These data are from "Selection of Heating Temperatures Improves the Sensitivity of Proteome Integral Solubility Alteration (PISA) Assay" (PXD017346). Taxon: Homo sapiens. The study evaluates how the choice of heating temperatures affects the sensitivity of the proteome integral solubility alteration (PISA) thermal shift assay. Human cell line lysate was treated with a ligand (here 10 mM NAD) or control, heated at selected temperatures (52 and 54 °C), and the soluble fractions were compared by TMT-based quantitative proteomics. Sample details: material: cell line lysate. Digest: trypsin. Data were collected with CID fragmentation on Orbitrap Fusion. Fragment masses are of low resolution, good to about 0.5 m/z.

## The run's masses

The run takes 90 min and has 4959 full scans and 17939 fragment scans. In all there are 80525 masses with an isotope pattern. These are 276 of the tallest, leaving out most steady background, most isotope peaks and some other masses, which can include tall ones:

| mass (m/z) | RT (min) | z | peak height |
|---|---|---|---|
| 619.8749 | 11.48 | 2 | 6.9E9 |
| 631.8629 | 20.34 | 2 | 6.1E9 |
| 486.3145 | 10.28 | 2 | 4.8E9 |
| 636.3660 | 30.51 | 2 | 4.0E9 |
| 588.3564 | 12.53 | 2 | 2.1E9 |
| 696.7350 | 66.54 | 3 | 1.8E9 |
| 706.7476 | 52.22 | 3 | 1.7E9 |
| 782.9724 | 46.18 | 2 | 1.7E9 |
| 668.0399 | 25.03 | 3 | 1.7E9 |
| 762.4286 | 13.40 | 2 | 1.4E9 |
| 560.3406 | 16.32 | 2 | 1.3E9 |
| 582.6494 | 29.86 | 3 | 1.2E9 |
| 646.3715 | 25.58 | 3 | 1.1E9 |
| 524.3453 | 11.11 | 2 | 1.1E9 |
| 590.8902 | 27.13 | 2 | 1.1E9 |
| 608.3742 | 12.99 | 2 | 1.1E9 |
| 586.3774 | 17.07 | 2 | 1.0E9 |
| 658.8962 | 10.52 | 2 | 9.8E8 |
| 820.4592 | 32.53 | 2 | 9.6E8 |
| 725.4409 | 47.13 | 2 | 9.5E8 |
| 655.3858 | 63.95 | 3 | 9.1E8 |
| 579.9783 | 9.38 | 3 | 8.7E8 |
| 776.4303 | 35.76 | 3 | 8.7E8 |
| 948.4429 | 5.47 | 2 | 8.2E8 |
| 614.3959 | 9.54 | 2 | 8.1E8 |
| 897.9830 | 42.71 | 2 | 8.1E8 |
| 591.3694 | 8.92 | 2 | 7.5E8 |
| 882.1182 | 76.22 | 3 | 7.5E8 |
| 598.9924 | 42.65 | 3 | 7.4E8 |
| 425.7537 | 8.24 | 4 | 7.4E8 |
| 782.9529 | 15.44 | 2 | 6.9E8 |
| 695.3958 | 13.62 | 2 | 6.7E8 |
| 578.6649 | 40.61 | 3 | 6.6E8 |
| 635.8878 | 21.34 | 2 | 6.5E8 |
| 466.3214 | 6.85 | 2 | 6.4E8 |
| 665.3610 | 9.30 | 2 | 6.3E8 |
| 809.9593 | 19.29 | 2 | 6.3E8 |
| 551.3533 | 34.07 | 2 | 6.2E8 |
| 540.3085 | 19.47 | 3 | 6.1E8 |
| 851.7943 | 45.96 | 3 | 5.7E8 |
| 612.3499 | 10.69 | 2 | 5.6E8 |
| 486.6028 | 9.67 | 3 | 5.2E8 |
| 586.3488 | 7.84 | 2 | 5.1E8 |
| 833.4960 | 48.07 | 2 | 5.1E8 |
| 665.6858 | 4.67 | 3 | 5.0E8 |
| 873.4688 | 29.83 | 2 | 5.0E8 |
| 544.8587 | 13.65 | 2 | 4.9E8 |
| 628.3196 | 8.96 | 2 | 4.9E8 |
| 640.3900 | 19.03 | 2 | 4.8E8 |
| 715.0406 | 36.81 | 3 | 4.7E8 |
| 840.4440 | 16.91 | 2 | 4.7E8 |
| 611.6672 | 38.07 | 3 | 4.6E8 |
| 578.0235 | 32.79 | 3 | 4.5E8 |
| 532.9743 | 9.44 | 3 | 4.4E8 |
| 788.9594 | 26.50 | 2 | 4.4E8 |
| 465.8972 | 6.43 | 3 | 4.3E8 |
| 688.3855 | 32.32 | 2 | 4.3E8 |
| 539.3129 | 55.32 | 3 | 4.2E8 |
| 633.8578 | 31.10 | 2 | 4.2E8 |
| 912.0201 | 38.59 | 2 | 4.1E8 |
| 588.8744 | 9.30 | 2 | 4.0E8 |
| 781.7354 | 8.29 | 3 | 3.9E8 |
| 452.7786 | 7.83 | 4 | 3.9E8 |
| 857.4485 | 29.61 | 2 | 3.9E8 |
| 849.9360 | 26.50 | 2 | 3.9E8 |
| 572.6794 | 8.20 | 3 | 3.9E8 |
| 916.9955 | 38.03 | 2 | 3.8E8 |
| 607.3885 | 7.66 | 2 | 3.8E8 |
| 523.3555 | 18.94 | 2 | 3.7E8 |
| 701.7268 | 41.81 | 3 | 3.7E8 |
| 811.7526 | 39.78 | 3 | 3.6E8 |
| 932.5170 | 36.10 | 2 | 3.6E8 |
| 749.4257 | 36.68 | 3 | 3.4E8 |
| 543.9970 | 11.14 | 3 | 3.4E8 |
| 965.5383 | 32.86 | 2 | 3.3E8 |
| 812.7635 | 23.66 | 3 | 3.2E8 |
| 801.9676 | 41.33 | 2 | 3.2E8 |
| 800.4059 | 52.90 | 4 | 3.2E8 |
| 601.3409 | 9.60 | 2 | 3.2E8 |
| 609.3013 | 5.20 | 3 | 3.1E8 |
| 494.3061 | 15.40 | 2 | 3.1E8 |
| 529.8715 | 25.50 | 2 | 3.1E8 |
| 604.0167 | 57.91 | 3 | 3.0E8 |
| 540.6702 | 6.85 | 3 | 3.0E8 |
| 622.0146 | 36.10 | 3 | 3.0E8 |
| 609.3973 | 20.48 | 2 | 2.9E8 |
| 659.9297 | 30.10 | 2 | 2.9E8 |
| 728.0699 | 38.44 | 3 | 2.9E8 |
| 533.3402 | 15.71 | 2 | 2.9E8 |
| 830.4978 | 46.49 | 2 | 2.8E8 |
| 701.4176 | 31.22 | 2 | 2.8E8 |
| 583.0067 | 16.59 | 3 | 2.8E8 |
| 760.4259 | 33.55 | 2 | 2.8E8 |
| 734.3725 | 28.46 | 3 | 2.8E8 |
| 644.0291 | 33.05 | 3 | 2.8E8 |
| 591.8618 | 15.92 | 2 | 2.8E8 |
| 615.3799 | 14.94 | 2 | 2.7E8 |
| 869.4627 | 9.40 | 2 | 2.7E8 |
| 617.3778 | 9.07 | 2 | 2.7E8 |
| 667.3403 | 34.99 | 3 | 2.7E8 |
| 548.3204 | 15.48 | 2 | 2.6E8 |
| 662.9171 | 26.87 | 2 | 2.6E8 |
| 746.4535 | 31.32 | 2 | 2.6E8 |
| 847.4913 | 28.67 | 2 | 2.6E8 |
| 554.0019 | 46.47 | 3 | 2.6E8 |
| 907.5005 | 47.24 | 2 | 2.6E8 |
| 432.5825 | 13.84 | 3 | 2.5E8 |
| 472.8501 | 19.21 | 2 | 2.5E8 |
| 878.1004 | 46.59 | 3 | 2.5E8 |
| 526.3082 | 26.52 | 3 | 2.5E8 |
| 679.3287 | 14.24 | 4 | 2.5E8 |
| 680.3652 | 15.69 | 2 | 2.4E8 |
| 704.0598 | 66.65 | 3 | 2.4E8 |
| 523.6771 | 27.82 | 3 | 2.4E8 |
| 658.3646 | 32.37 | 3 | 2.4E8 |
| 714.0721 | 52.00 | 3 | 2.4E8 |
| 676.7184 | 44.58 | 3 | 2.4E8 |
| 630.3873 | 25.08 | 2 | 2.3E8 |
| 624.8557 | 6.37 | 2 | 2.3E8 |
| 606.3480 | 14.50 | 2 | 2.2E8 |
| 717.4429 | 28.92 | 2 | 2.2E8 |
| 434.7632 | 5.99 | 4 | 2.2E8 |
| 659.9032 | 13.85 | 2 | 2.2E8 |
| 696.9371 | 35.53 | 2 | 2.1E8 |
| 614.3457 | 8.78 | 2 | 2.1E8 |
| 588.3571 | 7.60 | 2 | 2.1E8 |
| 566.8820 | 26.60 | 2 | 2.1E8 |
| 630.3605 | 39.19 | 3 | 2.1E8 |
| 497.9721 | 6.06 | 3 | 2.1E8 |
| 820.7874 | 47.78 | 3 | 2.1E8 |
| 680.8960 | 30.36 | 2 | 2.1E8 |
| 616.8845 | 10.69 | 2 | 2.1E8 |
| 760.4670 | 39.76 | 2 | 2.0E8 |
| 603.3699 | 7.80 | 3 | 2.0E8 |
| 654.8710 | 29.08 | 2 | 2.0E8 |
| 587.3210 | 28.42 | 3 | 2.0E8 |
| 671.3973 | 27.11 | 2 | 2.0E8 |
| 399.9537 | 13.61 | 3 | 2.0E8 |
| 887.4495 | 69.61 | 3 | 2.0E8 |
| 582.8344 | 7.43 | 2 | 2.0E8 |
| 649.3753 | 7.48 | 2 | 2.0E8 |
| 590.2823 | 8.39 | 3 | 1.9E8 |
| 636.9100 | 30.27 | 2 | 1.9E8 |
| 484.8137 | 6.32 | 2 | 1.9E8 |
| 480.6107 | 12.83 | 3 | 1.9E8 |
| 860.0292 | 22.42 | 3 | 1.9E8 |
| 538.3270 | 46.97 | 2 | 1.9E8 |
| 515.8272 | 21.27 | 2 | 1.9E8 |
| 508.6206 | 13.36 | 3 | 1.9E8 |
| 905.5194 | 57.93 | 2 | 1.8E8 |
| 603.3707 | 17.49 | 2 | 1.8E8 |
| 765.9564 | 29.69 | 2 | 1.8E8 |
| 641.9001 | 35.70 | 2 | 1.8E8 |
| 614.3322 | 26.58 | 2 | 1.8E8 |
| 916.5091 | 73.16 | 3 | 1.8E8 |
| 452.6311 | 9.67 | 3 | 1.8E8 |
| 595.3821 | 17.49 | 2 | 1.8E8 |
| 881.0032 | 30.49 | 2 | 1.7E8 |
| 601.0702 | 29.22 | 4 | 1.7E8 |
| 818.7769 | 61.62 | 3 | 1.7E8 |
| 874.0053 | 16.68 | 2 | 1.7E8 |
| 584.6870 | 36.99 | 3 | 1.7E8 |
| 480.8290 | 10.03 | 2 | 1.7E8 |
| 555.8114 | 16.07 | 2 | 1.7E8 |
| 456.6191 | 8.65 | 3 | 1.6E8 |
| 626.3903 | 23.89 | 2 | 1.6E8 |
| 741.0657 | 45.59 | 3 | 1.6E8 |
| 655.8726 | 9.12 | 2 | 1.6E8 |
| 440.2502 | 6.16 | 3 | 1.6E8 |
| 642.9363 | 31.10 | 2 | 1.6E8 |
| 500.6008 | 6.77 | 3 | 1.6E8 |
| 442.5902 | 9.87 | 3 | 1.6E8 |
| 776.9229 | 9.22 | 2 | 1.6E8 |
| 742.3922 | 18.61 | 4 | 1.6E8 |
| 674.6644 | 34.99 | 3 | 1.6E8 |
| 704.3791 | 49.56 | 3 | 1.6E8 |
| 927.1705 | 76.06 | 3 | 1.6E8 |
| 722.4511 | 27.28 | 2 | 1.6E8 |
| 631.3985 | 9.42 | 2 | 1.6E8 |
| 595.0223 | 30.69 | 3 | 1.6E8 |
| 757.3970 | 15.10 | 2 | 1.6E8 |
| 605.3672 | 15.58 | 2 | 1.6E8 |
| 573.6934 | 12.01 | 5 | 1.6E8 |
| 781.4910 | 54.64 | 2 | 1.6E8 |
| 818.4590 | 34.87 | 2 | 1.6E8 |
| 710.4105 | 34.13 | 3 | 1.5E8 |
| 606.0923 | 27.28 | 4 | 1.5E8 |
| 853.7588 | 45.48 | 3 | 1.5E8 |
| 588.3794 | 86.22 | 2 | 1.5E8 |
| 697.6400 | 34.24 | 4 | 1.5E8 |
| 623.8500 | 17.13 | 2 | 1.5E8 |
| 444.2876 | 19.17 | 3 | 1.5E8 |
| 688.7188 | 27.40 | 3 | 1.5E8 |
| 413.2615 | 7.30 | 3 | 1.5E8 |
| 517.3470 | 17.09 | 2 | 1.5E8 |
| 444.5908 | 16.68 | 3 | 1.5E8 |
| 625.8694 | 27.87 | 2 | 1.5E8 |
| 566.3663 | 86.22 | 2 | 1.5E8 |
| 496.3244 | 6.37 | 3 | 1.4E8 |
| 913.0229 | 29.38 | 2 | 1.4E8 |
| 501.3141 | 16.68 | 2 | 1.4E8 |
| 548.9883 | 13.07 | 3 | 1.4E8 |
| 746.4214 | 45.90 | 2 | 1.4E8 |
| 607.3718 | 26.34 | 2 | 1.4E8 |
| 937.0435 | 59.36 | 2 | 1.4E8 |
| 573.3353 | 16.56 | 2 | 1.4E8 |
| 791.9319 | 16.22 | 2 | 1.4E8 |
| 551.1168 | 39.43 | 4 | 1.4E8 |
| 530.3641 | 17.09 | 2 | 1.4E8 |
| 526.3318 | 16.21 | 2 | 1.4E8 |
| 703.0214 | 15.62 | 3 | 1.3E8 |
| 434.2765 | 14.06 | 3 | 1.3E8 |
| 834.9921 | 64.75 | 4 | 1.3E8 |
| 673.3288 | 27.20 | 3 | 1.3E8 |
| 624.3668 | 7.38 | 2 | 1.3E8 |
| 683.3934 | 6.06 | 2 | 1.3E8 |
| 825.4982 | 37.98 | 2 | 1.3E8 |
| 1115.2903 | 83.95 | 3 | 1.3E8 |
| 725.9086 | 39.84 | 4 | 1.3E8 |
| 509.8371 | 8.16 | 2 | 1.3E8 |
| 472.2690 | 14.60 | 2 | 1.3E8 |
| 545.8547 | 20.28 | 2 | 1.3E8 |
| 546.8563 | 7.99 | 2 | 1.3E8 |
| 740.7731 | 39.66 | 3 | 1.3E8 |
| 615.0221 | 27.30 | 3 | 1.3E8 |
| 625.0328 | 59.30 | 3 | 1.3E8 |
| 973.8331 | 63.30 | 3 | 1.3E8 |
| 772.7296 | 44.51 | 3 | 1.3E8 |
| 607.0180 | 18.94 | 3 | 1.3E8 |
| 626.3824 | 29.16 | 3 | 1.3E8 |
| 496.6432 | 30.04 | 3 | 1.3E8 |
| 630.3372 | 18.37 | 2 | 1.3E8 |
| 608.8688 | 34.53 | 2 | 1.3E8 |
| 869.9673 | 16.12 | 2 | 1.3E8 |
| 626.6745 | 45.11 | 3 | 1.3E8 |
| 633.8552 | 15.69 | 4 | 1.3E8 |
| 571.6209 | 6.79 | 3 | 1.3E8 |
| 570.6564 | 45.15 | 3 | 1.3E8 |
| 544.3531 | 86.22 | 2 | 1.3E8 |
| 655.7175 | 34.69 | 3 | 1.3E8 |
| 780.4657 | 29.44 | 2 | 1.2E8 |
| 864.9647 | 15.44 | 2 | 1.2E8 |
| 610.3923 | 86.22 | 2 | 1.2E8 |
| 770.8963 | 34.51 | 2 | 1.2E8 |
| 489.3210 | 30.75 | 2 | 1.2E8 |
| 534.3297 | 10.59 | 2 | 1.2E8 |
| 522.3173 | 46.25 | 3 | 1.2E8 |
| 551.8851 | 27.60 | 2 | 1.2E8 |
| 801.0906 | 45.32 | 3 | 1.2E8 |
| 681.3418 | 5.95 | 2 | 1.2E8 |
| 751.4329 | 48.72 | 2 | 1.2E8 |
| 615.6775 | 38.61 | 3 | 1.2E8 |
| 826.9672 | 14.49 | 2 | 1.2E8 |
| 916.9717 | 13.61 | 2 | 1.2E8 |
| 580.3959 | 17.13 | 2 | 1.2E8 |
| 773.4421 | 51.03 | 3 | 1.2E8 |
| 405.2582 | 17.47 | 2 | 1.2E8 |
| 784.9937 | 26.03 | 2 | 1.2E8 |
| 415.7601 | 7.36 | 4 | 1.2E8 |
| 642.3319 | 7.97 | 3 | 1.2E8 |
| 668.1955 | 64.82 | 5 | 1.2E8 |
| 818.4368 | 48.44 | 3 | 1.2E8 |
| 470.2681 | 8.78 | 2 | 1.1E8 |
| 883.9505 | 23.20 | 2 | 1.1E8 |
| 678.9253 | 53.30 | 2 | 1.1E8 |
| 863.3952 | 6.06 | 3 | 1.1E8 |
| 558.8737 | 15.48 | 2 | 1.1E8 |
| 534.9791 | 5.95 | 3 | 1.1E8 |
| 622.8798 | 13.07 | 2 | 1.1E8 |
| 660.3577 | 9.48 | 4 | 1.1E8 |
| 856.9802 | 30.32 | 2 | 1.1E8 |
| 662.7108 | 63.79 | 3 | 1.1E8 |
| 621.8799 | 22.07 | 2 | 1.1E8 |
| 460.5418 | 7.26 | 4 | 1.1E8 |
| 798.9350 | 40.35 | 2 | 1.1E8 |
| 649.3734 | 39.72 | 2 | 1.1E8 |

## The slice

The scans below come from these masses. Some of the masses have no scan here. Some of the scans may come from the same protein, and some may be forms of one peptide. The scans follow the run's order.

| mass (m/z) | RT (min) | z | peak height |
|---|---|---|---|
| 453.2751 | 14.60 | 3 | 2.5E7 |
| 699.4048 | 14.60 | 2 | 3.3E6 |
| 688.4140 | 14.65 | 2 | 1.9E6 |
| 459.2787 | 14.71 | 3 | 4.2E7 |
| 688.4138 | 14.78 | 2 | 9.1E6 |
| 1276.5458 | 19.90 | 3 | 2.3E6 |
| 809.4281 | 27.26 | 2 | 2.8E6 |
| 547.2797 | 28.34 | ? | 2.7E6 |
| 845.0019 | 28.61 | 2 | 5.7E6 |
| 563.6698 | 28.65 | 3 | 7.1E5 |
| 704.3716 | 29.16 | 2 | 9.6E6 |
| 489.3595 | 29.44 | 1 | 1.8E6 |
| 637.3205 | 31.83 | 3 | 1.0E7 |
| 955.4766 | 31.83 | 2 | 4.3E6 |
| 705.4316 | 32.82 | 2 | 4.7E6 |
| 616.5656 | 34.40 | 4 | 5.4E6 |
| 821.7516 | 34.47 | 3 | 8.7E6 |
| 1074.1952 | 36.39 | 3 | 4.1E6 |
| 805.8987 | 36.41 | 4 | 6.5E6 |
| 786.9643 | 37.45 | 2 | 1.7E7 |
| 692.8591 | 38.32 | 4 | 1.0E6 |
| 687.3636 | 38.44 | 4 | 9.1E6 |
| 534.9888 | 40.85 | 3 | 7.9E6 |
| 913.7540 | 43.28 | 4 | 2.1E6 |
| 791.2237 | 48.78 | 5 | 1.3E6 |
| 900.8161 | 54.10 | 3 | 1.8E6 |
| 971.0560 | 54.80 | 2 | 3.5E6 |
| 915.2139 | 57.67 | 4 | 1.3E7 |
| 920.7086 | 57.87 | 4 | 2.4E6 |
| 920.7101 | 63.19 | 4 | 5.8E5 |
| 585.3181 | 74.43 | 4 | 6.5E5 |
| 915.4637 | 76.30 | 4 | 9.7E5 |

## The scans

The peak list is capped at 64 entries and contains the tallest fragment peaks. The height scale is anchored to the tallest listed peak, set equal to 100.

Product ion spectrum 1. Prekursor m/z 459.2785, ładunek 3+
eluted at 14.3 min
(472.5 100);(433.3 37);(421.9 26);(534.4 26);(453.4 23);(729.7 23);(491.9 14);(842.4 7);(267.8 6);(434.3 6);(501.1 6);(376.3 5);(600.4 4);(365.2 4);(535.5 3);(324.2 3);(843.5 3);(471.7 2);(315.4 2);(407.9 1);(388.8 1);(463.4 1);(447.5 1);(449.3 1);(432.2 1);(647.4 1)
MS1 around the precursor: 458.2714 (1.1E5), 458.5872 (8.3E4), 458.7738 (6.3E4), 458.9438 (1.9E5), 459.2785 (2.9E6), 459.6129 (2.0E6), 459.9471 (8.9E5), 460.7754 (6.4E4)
What it could be:
1. (+229.16)-DGVVEITGK(+229.16) (confidence 0.99)
Marked peaks:
mz,ion
267.8,y3^2
324.2,y4^2
365.2,b5^2
376.3,y1
421.9,b6^2
433.3,y2
434.3,y2 13C
453.4,prec-18^3
472.5,b7^2
491.9,b8-18^2
501.1,b8^2
534.4,y3
535.5,y3 13C
600.4,b4
647.4,y4
842.4,b6
843.5,b6 13C

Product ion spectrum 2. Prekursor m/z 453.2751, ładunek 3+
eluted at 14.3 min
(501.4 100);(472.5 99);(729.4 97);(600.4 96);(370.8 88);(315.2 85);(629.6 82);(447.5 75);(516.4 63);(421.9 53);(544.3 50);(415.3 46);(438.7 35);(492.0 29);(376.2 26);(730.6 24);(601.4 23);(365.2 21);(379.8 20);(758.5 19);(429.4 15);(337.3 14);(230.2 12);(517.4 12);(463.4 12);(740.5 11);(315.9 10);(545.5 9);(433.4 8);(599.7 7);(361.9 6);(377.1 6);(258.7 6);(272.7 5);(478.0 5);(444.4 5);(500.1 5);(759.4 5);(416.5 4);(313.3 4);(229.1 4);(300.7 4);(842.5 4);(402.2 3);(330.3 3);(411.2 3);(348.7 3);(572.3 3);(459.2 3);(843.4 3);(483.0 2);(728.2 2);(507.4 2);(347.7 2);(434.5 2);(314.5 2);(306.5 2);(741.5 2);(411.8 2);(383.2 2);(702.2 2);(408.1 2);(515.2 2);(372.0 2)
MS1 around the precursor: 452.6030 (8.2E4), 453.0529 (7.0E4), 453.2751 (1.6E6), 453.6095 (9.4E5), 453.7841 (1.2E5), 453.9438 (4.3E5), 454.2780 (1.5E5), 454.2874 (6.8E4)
Relative to scan 1, this peptide measures about 18.01 Da lighter. The peaks in common include scan 1's b4, b5^2, b6, b6^2, y1 and y2. Shifted by that mass, divided by the ion's charge: scan 1's b7^2 to 463.4, b8^2 to 492.0, y3 to 516.4, y3^2 to 258.7, y4 to 629.6.
What it could be:
1. (+229.16)-DGVVEIT(-18.01)GK(+229.16) (confidence 0.85)
Marked peaks:
mz,ion
258.7,y3^2
300.7,b4^2
315.2,y4^2
365.2,b5^2
376.2,y1
377.1,y1 13C
379.8,y5^2
402.2,b2
415.3,y2-18
416.5,y2-18 13C
421.9,b6^2
429.4,y6^2
433.4,y2
434.5,y2 13C
447.5,prec-18^3
463.4,b7^2
492.0,b8^2
501.4,b3
507.4,y8^2
516.4,y3
517.4,y3 13C
600.4,b4
601.4,b4 13C
629.6,y4
729.4,b5
730.6,b5 13C
740.5,y5-18
741.5,y5-18 13C
758.5,y5
759.4,y5 13C
842.5,b6
843.4,b6 13C

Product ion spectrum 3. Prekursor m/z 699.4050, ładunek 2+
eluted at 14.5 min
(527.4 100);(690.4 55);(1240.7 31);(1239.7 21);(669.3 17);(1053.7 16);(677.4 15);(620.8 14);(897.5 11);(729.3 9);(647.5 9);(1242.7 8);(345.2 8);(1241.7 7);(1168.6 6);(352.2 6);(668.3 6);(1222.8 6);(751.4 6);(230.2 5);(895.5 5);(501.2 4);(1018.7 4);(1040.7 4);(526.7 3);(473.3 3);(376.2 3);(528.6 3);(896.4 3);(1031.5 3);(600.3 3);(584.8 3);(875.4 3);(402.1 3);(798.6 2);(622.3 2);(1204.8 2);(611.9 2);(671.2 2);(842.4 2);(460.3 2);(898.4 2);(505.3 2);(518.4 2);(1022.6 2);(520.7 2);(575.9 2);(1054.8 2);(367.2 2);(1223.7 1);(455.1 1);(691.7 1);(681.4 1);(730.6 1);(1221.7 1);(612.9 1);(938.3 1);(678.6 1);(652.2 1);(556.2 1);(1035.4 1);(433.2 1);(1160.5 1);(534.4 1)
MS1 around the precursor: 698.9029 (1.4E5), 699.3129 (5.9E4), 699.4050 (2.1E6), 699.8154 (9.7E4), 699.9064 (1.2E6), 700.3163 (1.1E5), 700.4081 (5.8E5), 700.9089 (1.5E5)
Against scan 1, the neutral mass is about 21.98 Da heavier. The peaks in common include scan 1's b4, y1 and y4.
What it could be:
1. (+229.16)-DGVVEITGK(+229.16) with a sodium ion in place of a proton (+21.982 Da) (unlocalised) (confidence 0.90)
Marked peaks:
mz,ion
345.2,b1
376.2,y1
402.1,b2
473.3,a3
501.2,b3
527.4,y8^2
600.3,b4
647.5,y4
690.4,prec-18^2
751.4,b5
798.6,y5
897.5,y6
898.4,y6 13C
1053.7,y8
1054.8,y8 13C

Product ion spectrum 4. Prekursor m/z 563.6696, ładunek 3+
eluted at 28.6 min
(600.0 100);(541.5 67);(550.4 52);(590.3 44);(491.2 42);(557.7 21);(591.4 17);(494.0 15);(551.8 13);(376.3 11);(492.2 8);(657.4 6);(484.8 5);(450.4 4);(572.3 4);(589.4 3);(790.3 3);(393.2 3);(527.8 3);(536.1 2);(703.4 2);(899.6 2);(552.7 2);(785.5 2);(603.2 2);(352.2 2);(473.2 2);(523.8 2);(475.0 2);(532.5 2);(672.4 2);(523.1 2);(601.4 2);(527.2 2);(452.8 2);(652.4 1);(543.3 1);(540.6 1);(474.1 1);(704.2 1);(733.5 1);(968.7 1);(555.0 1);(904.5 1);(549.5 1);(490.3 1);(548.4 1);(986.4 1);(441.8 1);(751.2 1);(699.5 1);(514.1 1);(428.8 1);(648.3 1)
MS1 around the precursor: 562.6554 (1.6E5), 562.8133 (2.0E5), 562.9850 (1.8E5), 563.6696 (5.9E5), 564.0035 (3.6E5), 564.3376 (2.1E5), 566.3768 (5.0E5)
What it could be:
1. (+229.16)-SIQNLNSLVDK(+229.16) (confidence 0.99)
Marked peaks:
mz,ion
352.2,y4^2
376.3,y1
393.2,b5^2
450.4,b6^2
473.2,y2-18
484.8,b7-18^2
491.2,y2
492.2,y2 13C
494.0,b7^2
541.5,b8-18^2
550.4,b8^2
572.3,y3-18
590.3,y3
591.4,y3 13C
600.0,b9^2
657.4,b10^2
703.4,y4
785.5,b5
790.3,y5
899.6,b6

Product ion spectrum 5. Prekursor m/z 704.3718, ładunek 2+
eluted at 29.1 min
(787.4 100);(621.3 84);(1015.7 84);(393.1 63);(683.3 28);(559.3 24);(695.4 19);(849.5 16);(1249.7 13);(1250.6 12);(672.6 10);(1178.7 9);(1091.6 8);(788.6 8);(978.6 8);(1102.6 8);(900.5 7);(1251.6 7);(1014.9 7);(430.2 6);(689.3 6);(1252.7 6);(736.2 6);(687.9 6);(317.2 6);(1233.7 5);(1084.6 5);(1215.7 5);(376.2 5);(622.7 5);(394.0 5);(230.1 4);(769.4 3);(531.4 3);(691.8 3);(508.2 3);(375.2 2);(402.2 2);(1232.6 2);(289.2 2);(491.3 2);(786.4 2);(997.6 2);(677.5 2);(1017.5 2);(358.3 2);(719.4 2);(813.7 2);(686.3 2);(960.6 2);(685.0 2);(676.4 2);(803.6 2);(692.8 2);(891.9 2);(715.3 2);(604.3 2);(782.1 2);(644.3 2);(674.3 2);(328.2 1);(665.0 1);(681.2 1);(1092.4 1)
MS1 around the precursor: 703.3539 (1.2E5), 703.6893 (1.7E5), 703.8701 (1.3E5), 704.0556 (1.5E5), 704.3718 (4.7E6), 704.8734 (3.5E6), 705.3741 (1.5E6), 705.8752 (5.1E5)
What it could be:
1. (+229.16)-SLEIDLDSMR (confidence 0.99)
Marked peaks:
mz,ion
317.2,b1
375.2,y3-18
376.2,y3-17
393.1,y3
394.0,y3 13C
402.2,a2
430.2,b2
491.3,y4-17
508.2,y4
531.4,a3
559.3,b3
621.3,y5
672.6,b4
695.4,prec-18^2
736.2,y6
769.4,b5-18
787.4,b5
788.6,b5 13C
849.5,y7
900.5,b6
978.6,y8
997.6,b7-18
1015.7,b7
1084.6,b8-18
1091.6,y9
1092.4,y9 13C
1102.6,b8
1215.7,b9-18
1233.7,b9

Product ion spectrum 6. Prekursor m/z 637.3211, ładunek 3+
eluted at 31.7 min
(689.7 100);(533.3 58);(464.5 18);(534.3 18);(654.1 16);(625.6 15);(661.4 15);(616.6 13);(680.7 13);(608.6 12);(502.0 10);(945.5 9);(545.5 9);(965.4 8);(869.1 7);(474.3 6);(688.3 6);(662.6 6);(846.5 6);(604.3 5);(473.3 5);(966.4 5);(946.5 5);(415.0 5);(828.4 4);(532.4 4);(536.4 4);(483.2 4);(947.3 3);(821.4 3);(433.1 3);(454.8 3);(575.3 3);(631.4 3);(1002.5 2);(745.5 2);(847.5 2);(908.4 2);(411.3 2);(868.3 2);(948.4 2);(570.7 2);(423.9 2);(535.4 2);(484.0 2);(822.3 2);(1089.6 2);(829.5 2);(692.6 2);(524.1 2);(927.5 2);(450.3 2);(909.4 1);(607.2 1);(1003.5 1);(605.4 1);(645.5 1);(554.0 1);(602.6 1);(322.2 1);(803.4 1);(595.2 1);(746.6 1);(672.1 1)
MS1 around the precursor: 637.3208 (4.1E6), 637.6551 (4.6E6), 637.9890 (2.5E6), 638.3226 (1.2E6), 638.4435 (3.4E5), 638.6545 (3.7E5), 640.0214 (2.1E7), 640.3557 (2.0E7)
What it could be:
1. (+229.16)-MDVLGTVGSC(+57.02)GAPNFR (confidence 0.99)
Marked peaks:
mz,ion
411.3,y7^2
454.8,y8^2
483.2,y9^2
502.0,b8^2
533.3,y4
534.3,y4 13C
536.4,b9-18^2
545.5,b9^2
575.3,b3
604.3,y5
605.4,y5 13C
625.6,b10^2
654.1,b11^2
661.4,y6
662.6,y6 13C
688.3,b4
689.7,b12^2
745.5,b5
746.6,b5 13C
821.4,y7
822.3,y7 13C
828.4,b6-18
829.5,b6-18 13C
846.5,b6
847.5,b6 13C
908.4,y8
909.4,y8 13C
945.5,b7
946.5,b7 13C
965.4,y9
966.4,y9 13C
1002.5,b8
1003.5,b8 13C
1089.6,b9

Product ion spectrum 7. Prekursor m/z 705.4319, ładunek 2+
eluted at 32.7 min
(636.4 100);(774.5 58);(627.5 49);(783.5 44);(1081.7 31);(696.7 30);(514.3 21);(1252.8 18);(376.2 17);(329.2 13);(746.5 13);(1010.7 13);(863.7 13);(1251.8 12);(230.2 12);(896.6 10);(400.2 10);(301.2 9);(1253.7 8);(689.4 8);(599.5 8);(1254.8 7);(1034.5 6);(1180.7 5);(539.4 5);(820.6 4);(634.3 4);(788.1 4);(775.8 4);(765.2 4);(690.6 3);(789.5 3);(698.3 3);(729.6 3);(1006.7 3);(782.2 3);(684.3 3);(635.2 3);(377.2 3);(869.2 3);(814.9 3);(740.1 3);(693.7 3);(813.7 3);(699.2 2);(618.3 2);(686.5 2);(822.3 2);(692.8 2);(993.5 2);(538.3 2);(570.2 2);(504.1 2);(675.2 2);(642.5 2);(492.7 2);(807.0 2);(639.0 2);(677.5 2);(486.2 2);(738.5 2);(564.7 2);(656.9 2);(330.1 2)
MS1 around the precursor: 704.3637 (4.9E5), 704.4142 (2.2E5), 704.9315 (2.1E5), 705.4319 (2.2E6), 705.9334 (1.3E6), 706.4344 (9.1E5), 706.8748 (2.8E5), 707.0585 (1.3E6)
What it could be:
1. (+229.16)-VANLFPYK(+229.16) (confidence 0.70)
2. (+229.16)-VANIFPYK(+229.16) (confidence 0.30)
Marked peaks under the best match:
mz,ion
301.2,a1
329.2,b1
376.2,y1
377.2,y1 13C
400.2,b2
486.2,a3
514.3,b3
539.4,y2
599.5,a4
627.5,b4
636.4,y3
696.7,prec-18^2
746.5,a5
774.5,b5
783.5,y4
896.6,y5
1010.7,y6
1034.5,b7
1081.7,y7

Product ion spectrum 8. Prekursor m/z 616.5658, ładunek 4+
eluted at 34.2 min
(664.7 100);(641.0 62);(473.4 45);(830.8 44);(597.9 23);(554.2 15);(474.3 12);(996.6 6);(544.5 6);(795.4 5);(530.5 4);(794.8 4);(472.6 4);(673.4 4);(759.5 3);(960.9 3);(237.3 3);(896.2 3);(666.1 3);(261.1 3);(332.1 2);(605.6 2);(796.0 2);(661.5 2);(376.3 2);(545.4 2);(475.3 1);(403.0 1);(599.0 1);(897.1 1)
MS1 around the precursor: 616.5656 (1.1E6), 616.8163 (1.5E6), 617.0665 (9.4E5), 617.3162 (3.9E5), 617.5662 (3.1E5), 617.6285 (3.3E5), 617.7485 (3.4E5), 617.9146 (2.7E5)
What it could be:
1. (+229.16)-C(+57.02)C(+57.02)NHPYLFPVAAMEAPK(+229.16) (confidence 0.99)
Marked peaks:
mz,ion
237.3,y2^2
473.4,y2
474.3,y2 13C
544.5,y3
545.4,y3 13C
673.4,y4
759.5,b10^2
794.8,b11^2
830.8,b12^2
896.2,b13^2
960.9,b14^2

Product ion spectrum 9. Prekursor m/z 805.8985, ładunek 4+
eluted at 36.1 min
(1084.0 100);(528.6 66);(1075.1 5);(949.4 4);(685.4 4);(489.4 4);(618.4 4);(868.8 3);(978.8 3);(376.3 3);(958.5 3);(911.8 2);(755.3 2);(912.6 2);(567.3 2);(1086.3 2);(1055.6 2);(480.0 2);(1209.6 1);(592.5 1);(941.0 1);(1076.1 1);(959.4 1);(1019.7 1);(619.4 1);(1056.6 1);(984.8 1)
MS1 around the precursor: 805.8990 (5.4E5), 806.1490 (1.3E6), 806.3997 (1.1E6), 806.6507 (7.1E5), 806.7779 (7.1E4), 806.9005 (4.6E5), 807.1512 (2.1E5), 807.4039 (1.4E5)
What it could be:
1. (+42.01)-SAATHSPMMQVASGNGDRDPLPPGWEIK(+229.16) (confidence 0.90)
Marked peaks:
mz,ion
376.3,y1
489.4,y2
528.6,y7^2
618.4,y3
619.4,y3 13C
958.5,y6
959.4,y6 13C
1055.6,y7
1056.6,y7 13C

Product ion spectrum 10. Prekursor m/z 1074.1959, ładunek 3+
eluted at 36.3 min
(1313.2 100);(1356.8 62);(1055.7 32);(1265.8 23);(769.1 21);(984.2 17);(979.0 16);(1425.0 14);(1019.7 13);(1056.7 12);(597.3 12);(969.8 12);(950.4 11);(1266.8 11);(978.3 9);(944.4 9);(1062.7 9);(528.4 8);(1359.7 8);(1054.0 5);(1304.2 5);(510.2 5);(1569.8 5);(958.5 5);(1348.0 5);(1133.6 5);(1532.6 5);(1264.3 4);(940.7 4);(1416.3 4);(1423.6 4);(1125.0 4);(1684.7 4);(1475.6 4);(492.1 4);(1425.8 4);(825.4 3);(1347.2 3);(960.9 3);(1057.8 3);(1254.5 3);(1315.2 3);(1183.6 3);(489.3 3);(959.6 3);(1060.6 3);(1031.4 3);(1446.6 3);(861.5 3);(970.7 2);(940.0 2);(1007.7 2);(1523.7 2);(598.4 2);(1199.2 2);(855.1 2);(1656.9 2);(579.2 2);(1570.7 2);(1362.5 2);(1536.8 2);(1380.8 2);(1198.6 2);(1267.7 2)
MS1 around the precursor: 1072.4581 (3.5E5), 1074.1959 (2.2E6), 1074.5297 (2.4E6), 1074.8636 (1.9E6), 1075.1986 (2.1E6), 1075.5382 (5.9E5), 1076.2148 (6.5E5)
Same neutral mass as scan 9, at another charge and at about the same time. Shared peaks include that scan's y2, y6, y7 and y7^2.
What it could be:
1. (+42.01)-SAATHSPMMQVASGNGDRDPLPPGWEIK(+229.16) (confidence 0.99)
Marked peaks:
mz,ion
489.3,y2
510.2,b5
528.4,y7^2
597.3,b6
598.4,b6 13C
769.1,y11^2
825.4,b8
855.1,y13^2
861.5,y5
950.4,y24^3
958.5,y6
959.6,y6 13C
969.8,b19-18^2 or b19-17^2
984.2,y16^2
1019.7,y17^2
1055.7,y7
1056.7,y7 13C
1183.6,b11
1254.5,b12
1264.3,y21^2
1265.8,y9
1266.8,y9 13C
1313.2,y22^2
1347.2,y23-18^2
1380.8,y10
1425.0,y24^2
1536.8,y11
1569.8,b16
1570.7,b16 13C
1684.7,b17

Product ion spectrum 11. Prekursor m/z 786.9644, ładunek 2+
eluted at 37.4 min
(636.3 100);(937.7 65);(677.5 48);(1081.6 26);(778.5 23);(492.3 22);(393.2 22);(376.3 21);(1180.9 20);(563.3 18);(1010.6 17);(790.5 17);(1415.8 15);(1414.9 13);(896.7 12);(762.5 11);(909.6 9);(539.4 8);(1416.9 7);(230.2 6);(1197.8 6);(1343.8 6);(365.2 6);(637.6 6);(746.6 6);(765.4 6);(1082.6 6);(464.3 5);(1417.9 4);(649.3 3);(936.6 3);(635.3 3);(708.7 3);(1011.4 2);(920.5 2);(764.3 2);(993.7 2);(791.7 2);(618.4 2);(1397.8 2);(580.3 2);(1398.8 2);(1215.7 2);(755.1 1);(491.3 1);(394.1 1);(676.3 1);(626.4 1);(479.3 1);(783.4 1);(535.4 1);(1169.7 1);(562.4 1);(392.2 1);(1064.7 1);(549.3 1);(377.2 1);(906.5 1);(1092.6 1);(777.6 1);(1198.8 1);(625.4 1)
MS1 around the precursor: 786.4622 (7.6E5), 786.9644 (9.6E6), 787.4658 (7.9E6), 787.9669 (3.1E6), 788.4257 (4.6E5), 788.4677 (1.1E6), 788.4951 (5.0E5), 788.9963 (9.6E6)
What it could be:
1. (+229.16)-YVANLFPYK(+229.16) (confidence 0.50)
2. (+229.16)-YVANIFPYK(+229.16) (confidence 0.50)
Marked peaks under the best match:
mz,ion
365.2,a1
376.3,y1
377.2,y1 13C
393.2,b1
394.1,b1 13C
464.3,a2
492.3,b2
535.4,a3
539.4,y2
563.3,b3
636.3,y3
649.3,a4
677.5,b4
762.5,a5
765.4,y4-18
790.5,b5
791.7,b5 13C
896.7,y5
909.6,a6
920.5,b6-17
937.7,b6
993.7,y6-17
1010.6,y6
1011.4,y6 13C
1081.6,y7
1082.6,y7 13C
1180.9,y8
1197.8,b8
1198.8,b8 13C

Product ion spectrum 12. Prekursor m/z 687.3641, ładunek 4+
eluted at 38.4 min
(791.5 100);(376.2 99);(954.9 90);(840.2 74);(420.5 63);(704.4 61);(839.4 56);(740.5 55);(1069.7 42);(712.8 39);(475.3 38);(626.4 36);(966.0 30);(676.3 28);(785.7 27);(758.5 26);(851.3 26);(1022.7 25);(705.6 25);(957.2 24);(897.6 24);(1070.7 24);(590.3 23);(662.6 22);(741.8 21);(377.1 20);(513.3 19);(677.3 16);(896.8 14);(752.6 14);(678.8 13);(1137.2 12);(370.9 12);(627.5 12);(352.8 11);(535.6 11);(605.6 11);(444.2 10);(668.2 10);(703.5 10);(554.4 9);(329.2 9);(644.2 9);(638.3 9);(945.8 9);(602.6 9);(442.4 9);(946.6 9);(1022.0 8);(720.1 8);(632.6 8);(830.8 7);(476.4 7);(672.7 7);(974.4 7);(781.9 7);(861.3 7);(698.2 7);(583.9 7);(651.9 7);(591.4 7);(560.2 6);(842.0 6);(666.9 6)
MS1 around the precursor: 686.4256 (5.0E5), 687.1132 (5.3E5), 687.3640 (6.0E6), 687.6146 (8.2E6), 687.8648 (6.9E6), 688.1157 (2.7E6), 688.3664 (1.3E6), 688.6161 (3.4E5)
What it could be:
1. (+229.16)-VIAINVDDPDAANYNDINDVK(+229.16) (confidence 0.99)
Marked peaks:
mz,ion
329.2,b1
352.8,y4^2
376.2,y1
377.1,y1 13C
420.5,b6^2
442.4,b2
475.3,y2
476.4,y2 13C
513.3,b3
583.9,b9^2
590.3,y3
591.4,y3 13C
626.4,b4
627.5,b4 13C
632.6,b10-18^2
698.2,y10^2
703.5,b12-18^2
704.4,y4
705.6,y4 13C
712.8,b12^2
740.5,b5
781.9,y12-18^2
839.4,y13^2
842.0,b14-18^2
896.8,y14^2
954.9,y15^2
1022.0,b17^2
1069.7,b8
1070.7,b8 13C

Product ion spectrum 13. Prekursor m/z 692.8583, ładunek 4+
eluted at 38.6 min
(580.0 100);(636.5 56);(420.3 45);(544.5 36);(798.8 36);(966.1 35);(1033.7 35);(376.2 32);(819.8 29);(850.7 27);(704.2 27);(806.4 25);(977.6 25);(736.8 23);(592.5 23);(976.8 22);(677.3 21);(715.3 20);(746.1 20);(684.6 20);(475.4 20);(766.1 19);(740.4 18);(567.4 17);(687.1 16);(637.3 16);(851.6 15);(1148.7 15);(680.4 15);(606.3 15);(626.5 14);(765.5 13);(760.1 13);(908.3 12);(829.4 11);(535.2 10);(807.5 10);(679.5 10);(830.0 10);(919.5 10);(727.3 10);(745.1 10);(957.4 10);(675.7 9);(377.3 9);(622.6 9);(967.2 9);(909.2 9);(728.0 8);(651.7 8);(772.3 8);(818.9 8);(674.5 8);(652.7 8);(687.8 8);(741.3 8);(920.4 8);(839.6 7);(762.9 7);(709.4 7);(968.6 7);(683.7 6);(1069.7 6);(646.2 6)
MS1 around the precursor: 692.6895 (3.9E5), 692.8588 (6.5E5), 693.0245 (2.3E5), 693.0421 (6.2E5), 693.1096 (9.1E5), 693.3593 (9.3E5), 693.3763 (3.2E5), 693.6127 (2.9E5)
What it could be:
1. (+229.16)-VIAINVDDPDAANYNDINDVK(+229.16) plus a sodium ion in place of a proton (+21.982 Da), site not determined (confidence 0.40)
Marked peaks:
mz,ion
376.2,y1
377.3,y1 13C
420.3,b6^2
475.4,y2
626.5,b4
704.2,y4
740.4,b5
741.3,b5 13C
839.6,b6
850.7,y13^2 or b14^2
908.3,y14^2 or b15^2
976.8,b16^2
1069.7,b8
1148.7,b9-18

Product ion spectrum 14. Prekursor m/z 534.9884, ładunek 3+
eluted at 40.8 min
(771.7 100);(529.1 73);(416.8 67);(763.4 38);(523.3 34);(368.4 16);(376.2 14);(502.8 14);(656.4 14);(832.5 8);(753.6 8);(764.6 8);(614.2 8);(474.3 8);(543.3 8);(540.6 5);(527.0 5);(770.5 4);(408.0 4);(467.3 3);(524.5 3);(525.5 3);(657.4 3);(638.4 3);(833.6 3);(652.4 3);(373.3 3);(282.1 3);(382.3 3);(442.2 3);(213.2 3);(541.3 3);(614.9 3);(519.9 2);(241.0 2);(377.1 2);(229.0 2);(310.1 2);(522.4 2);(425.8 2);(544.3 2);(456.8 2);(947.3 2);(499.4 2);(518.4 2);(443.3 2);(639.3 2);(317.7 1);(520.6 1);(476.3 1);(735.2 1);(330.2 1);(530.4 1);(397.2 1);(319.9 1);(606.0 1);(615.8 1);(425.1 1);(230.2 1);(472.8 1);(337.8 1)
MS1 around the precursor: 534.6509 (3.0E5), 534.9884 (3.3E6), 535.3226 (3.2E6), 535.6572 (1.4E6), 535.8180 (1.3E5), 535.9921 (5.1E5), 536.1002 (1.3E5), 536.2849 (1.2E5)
What it could be:
1. (+229.16)-VLTIDPT(-18.01)EFK(+229.16) (confidence 0.70)
Marked peaks:
mz,ion
368.4,y4^2
376.2,y1
377.1,y1 13C
416.8,y5^2
442.2,b2
467.3,b7-18^2
474.3,y6^2
523.3,y2
524.5,y2 13C
529.1,prec-18^3
543.3,b3
544.3,b3 13C
652.4,y3
656.4,b4
657.4,b4 13C
832.5,y5
833.6,y5 13C

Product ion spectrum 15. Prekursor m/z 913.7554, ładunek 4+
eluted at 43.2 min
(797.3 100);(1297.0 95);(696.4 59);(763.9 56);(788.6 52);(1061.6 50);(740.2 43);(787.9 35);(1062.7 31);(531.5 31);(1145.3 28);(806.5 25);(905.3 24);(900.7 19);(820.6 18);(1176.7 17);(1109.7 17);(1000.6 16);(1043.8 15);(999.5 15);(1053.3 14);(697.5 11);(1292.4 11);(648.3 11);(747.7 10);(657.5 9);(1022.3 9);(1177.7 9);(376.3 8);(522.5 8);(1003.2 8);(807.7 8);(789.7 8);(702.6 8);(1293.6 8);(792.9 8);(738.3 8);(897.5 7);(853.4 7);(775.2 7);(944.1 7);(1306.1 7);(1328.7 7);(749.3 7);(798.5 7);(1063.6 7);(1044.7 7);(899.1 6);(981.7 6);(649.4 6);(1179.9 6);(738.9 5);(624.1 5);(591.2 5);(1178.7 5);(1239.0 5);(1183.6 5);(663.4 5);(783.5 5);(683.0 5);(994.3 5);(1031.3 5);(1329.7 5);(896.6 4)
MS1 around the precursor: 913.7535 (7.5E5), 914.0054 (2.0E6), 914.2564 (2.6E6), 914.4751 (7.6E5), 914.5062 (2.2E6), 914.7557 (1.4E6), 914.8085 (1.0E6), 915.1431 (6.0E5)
What it could be:
1. (+229.16)-NQQLHTVTLQTVPLTTVIASTDPSAGTGSQK(+229.16) (confidence 0.90)
Marked peaks:
mz,ion
376.3,y1
531.5,y9^2
591.2,y3
648.3,y4
649.4,y4 13C
683.0,y12^2
696.4,b4-17
697.5,b4-17 13C
747.7,b11^2
749.3,y5
775.2,y14^2
797.3,b12^2
806.5,y6
807.7,y6 13C
1003.2,b16^2
1043.8,b17-18^2
1061.6,y9
1062.7,y9 13C
1176.7,y10
1177.7,y10 13C
1239.0,b21^2

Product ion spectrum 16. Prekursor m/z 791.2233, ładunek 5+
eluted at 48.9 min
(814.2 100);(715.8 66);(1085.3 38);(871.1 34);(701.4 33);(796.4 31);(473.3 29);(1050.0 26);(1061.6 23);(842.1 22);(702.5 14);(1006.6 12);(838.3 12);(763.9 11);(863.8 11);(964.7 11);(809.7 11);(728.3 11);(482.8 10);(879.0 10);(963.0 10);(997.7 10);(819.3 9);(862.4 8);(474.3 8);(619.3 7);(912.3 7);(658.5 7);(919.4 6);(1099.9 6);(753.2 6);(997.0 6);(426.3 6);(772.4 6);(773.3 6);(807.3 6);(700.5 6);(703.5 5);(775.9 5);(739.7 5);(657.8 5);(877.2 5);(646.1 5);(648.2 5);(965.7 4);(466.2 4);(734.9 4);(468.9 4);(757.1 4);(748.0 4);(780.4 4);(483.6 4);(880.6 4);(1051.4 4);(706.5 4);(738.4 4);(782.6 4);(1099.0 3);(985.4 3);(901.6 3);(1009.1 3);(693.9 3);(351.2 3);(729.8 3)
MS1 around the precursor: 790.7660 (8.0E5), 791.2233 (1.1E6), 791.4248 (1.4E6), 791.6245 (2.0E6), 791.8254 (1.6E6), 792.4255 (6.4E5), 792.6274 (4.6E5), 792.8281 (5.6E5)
What it could be:
1. (+229.16)-K(+229.16)YTLPPGVDPTQVSSSLSPEGTLTVEAPMPK(+229.16) + a calcium ion in place of two protons (+37.947 Da) (site open) (confidence 0.90)
Marked peaks:
mz,ion
473.3,y2
474.3,y2 13C
482.8,b4^2
701.4,y4
702.5,y4 13C
715.8,b9^2
763.9,b10^2
772.4,y5
819.3,y13^2
879.0,b12^2
901.6,y6
964.7,b4
965.7,b4 13C
1061.6,b5

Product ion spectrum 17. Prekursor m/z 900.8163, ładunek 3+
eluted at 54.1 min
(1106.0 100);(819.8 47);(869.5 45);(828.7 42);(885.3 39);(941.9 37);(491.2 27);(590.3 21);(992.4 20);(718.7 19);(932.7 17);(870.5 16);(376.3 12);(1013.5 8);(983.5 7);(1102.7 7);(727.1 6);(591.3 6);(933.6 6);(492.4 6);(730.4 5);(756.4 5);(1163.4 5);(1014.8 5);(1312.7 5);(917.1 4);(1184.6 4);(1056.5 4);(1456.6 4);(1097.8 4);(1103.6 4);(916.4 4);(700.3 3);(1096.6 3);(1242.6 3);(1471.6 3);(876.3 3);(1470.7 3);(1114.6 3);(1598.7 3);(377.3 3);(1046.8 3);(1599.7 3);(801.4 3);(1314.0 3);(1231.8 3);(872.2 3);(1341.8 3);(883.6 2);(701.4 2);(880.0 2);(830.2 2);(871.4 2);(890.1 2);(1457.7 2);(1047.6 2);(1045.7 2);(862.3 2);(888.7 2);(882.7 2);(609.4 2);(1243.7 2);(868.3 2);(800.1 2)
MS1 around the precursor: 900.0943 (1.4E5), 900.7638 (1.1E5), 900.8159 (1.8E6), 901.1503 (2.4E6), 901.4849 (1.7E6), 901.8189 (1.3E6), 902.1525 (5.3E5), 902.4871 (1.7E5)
What it could be:
1. (+229.16)-YSEFLPSMQSAQGLITQVDK(+229.16) (confidence 0.99)
Marked peaks:
mz,ion
376.3,y1
377.3,y1 13C
491.2,y2
492.4,y2 13C
590.3,y3
609.4,b3
718.7,y4
756.4,b4
819.8,y5 or b13-18^2
828.7,b13^2
869.5,b5
870.5,b5 13C
885.3,b14^2
932.7,y6
933.6,y6 13C
941.9,b15^2
992.4,b16^2
1045.7,y7
1046.8,y17^2
1096.6,b18-18^2
1102.7,y8
1103.6,y8 13C
1106.0,b18^2
1184.6,b8
1312.7,b9
1470.7,b11
1471.6,b11 13C
1598.7,b12
1599.7,b12 13C

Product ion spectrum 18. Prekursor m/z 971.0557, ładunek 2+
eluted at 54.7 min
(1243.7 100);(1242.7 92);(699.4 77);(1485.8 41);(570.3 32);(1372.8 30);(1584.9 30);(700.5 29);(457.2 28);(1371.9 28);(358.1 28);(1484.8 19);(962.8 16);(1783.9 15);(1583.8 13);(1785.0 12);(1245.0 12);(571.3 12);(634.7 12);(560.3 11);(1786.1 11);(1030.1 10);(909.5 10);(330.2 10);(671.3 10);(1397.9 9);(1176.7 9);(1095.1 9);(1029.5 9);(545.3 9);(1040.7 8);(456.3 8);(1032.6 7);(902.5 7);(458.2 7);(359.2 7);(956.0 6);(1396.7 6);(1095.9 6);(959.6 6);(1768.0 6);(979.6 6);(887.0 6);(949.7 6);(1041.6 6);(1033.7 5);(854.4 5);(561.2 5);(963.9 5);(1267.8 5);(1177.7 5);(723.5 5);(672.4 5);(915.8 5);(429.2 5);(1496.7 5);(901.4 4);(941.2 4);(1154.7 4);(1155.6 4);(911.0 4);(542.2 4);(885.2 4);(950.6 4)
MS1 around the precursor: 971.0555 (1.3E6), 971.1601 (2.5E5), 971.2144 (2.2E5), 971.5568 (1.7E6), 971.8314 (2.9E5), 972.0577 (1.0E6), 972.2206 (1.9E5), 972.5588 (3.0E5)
What it could be:
1. (+229.16)-QVLEPLMNLEVTVAR (confidence 0.99)
Marked peaks:
mz,ion
330.2,a1
358.1,b1
359.2,b1 13C
457.2,b2
458.2,b2 13C
542.2,a3
545.3,y5
570.3,b3
571.3,b3 13C
671.3,a4
699.4,b4
700.5,b4 13C
901.4,y8
909.5,b6
1032.6,y9
1033.7,y9 13C
1040.7,b7
1041.6,b7 13C
1154.7,b8
1242.7,y11
1267.8,b9
1396.7,b10
1484.8,y13
1583.8,y14

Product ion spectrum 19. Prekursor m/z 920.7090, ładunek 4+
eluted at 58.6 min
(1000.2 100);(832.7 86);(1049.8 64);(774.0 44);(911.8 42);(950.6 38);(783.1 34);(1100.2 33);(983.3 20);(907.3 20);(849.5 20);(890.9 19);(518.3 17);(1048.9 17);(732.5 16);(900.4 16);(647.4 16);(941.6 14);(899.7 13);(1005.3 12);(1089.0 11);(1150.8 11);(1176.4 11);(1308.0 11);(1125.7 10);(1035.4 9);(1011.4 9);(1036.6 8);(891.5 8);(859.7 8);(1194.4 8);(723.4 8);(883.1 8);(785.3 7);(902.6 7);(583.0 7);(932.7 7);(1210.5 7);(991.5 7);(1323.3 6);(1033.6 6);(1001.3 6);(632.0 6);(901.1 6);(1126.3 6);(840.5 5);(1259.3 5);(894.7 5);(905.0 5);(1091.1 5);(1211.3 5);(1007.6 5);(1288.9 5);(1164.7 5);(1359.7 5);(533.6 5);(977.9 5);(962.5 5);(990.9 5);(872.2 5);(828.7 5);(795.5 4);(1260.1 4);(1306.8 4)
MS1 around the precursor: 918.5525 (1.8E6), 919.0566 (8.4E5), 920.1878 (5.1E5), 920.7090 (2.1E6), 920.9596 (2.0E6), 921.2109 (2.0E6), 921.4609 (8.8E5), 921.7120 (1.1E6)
What it could be:
1. (+229.16)-YWSQQIEESTTVVTTQSAEVGAAETTLTELR + a sodium ion in place of a proton (+21.982 Da) (site open) (confidence 0.90)
Marked peaks:
mz,ion
518.3,y4
647.4,b8^2
732.5,y6
849.5,y16^2
890.9,y17-18^2 or b13^2
900.4,y17^2
941.6,y18-18^2 or b14^2
950.6,y18^2
962.5,y8
1000.2,y19^2
1033.6,y9
1035.4,b6
1049.8,y20^2
1100.2,y21^2
1150.8,y22^2
1164.7,b7
1194.4,y23^2
1288.9,b21^2
1323.3,y25^2
1359.7,b23^2

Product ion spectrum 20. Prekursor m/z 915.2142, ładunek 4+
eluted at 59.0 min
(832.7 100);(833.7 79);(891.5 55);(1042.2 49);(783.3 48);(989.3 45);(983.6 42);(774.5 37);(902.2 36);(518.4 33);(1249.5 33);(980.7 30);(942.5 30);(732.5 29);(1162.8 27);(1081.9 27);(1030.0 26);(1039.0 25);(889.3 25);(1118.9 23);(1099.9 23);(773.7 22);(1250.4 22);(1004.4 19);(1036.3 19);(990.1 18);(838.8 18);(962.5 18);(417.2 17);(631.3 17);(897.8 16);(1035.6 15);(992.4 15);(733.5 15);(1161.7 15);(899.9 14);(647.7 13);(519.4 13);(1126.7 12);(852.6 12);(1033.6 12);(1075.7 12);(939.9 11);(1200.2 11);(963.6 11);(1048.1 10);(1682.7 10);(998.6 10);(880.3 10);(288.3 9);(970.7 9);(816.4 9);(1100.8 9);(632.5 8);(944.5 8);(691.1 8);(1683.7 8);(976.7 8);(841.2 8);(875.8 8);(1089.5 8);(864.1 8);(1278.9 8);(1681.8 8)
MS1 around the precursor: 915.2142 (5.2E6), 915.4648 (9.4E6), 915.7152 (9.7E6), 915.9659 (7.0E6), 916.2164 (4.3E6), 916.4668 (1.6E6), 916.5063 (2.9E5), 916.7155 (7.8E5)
Compared with scan 19, this peptide measures about 21.98 Da lighter. The peaks in common include scan 19's b6, y4, y6, y8 and y9. Shifted by that mass, divided by the ion's charge: that scan's y16^2 to 838.8, y17^2 to 889.3, y18^2 to 939.9, y19^2 to 989.3, y20^2 to 1039.0.
What it could be:
1. (+229.16)-YWSQQIEESTTVVTTQSAEVGAAETTLTELR (confidence 0.99)
Marked peaks:
mz,ion
288.3,y2
417.2,y3
518.4,y4
519.4,y4 13C
631.3,y5 or y12^2
691.1,b9^2
732.5,y6
733.5,y6 13C
774.5,y15^2
838.8,y16^2
889.3,y17^2
939.9,y18^2
944.5,y8-18
962.5,y8
963.6,y8 13C
989.3,y19^2
992.4,b15^2
1033.6,y9
1035.6,b6
1039.0,y20^2
1089.5,y21^2
1099.9,b17^2
1161.7,y11
1249.5,b20^2
1681.8,b12

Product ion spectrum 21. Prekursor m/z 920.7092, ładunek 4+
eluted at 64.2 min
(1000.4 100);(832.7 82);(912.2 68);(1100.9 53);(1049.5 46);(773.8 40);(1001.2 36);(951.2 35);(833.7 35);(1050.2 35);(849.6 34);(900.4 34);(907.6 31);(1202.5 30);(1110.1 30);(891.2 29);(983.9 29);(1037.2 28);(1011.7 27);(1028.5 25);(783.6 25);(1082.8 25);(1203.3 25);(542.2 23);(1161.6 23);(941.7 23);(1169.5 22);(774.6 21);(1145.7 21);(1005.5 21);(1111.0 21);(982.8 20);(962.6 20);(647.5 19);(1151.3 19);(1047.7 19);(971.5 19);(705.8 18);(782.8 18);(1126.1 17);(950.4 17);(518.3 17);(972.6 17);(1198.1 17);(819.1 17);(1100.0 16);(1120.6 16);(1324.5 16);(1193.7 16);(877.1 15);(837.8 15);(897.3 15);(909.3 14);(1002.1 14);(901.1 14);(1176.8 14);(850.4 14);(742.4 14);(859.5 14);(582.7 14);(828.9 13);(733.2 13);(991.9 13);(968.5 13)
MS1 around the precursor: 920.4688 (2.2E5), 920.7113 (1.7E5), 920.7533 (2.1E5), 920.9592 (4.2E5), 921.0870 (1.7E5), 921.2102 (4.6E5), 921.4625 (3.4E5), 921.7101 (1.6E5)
What it could be:
1. (+229.16)-YWSQQIEESTTVVTTQSAEVGAAETTLTELR with a sodium ion in place of a proton (+21.982 Da); the site is not settled (confidence 0.40)
Marked peaks:
mz,ion
518.3,y4
849.6,y16^2
900.4,y17^2
950.4,y18^2
962.6,y8
1000.4,y19^2
1049.5,y20^2
1100.0,y21^2 or b17^2
1161.6,y11

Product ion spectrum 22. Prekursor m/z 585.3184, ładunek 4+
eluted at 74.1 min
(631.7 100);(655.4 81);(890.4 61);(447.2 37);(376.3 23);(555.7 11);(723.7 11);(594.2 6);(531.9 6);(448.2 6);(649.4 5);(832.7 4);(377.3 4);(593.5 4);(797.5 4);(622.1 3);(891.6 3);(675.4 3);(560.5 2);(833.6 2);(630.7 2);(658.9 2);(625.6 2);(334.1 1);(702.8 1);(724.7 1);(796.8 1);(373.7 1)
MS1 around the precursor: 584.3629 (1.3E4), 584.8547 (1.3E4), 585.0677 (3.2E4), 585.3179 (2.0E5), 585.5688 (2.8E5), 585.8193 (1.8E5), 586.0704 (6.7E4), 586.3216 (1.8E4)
What it could be:
1. (+229.16)-FHNLEGFLEEFADIAK(+229.16) (confidence 0.99)
Marked peaks:
mz,ion
376.3,y1
447.2,y2
448.2,y2 13C
560.5,y3
594.2,b8^2
658.9,b9^2
675.4,y4
723.7,b10^2
832.7,b12^2
890.4,b13^2

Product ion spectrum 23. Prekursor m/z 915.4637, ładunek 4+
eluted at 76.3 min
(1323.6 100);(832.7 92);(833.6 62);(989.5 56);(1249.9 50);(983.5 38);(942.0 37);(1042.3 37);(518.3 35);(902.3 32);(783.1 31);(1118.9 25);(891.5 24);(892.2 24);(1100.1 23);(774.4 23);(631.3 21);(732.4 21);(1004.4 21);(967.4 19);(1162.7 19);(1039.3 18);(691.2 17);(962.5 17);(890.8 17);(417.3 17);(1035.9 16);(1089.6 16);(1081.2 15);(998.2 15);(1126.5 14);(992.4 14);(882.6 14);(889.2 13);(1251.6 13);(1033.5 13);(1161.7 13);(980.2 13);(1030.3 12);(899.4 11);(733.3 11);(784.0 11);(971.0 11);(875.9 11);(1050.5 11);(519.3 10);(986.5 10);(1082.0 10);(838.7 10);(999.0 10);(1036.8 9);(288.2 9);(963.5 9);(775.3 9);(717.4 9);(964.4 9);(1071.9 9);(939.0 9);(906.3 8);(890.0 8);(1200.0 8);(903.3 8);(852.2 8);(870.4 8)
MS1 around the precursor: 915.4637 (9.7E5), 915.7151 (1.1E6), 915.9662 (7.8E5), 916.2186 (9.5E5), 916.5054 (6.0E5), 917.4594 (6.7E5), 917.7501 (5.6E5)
What it could be:
1. (+229.16)-YWSQQ(+0.98)IEESTTVVTTQSAEVGAAETTLTELR (confidence 0.40)
2. (+229.16)-YWSQ(+0.98)QIEESTTVVTTQSAEVGAAETTLTELR (confidence 0.35)
Marked peaks under the best match:
mz,ion
288.2,y2
417.3,y3
518.3,y4
519.3,y4 13C
631.3,y5
732.4,y6
733.3,y6 13C
774.4,y15^2
838.7,y16^2
889.2,y17^2
942.0,b14^2
962.5,y8
963.5,y8 13C
980.2,y19-18^2
983.5,b15-18^2
989.5,y19^2
992.4,b15^2
1033.5,y9
1100.1,b17^2
1161.7,y11
1200.0,b19^2
1249.9,b20^2

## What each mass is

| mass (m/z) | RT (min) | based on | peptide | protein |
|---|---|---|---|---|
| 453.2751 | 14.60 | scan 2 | (+229.16)-DGVVEIT(-18.01)GK(+229.16) | HSPB1 |
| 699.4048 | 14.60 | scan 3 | (+229.16)-DGVVEITGK(+229.16) and a sodium ion in place of a proton (+21.982 Da), position not fixed by the fragments | HSPB1 |
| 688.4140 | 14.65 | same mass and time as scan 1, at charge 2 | (+229.16)-DGVVEITGK(+229.16) | HSPB1 |
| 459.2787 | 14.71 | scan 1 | (+229.16)-DGVVEITGK(+229.16) | HSPB1 |
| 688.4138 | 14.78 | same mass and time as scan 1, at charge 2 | (+229.16)-DGVVEITGK(+229.16) | HSPB1 |
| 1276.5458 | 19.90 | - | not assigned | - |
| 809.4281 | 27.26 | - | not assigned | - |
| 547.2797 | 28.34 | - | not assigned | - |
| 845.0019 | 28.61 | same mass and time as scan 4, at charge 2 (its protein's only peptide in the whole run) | (+229.16)-SIQNLNSLVDK(+229.16) | POT1 (rests on one peptide) |
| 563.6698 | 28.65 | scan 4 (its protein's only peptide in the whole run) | (+229.16)-SIQNLNSLVDK(+229.16) | POT1 (rests on one peptide) |
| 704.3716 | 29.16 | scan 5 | (+229.16)-SLEIDLDSMR | KRT18 (or a close relative) |
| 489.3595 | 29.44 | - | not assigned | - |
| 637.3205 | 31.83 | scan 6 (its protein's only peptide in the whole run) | (+229.16)-MDVLGTVGSC(+57.02)GAPNFR | PALD1 (rests on one peptide) |
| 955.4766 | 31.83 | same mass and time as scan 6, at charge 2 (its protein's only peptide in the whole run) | (+229.16)-MDVLGTVGSC(+57.02)GAPNFR | PALD1 (rests on one peptide) |
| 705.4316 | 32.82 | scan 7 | (+229.16)-VANLFPYK(+229.16) (I or L uncertain) | PPA1 (or a close relative) |
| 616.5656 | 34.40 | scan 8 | (+229.16)-C(+57.02)C(+57.02)NHPYLFPVAAMEAPK(+229.16) | CHD4 |
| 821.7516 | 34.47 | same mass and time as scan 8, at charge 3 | (+229.16)-C(+57.02)C(+57.02)NHPYLFPVAAMEAPK(+229.16) | CHD4 |
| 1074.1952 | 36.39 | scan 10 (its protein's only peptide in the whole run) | (+42.01)-SAATHSPMMQVASGNGDRDPLPPGWEIK(+229.16) | BAG3 (rests on one peptide) |
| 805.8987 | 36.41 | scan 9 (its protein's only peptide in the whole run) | (+42.01)-SAATHSPMMQVASGNGDRDPLPPGWEIK(+229.16) | BAG3 (rests on one peptide) |
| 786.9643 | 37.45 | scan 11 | (+229.16)-YVANLFPYK(+229.16) (I or L uncertain) | PPA1 (or a close relative) |
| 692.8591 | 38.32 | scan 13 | (+229.16)-VIAINVDDPDAANYNDINDVK(+229.16) with a sodium ion in place of a proton (+21.982 Da) (unlocalised) (only a guess) | PPA1, if the peptide is right |
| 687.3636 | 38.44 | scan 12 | (+229.16)-VIAINVDDPDAANYNDINDVK(+229.16) | PPA1 |
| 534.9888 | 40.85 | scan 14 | (+229.16)-VLTIDPT(-18.01)EFK(+229.16) (uncertain) | COPA, if the peptide is right |
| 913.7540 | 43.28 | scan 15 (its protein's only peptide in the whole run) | (+229.16)-NQQLHTVTLQTVPLTTVIASTDPSAGTGSQK(+229.16) | ELF1 (rests on one peptide) |
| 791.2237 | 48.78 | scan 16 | (+229.16)-K(+229.16)YTLPPGVDPTQVSSSLSPEGTLTVEAPMPK(+229.16) plus a calcium ion in place of two protons (+37.947 Da), site not determined | HSPB1 |
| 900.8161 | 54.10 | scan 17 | (+229.16)-YSEFLPSMQSAQGLITQVDK(+229.16) | ZW10 |
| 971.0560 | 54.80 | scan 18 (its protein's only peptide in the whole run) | (+229.16)-QVLEPLMNLEVTVAR | GFM2 (rests on one peptide) |
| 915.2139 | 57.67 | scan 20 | (+229.16)-YWSQQIEESTTVVTTQSAEVGAAETTLTELR | KRT18 (or a close relative) |
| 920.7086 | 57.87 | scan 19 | (+229.16)-YWSQQIEESTTVVTTQSAEVGAAETTLTELR with a sodium ion in place of a proton (+21.982 Da) (unlocalised) | KRT18 (or a close relative) |
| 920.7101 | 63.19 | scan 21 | (+229.16)-YWSQQIEESTTVVTTQSAEVGAAETTLTELR with a sodium ion in place of a proton (+21.982 Da); the site is not settled (only a guess) | KRT18 (or a close relative), if the peptide is right |
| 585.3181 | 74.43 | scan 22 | (+229.16)-FHNLEGFLEEFADIAK(+229.16) | CHD4 |
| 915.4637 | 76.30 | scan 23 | (+229.16)-YWSQQ(+0.98)IEESTTVVTTQSAEVGAAETTLTELR (only a guess) | KRT18 (or a close relative), if the peptide is right |

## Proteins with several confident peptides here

- Scans 1, 2, 3 and 16: 2 peptides of Heat shock protein beta-1 (HSPB1, P04792). These scans cover residues 115-123 and 141-171 of its 205 residues.
- Scans 5, 19 and 20: 2 peptides of Keratin, type I cytoskeletal 18 (KRT18, P05783). These scans cover residues 270-300 and 305-314 of its 430 residues. Scans 21 and 23 may belong here too.
- Scans 7, 11 and 12: 3 peptides of Inorganic pyrophosphatase (PPA1, Q15181). These scans cover residues 80-88 and 156-176 of its 289 residues. 2 of the peptides could also come from a close relative. Scan 13 may belong here too.
- Scans 8 and 22: 2 peptides of Chromodomain-helicase-DNA-binding protein 4 (CHD4, Q14839). These scans cover residues 924-939 and 1018-1034 of its 1912 residues.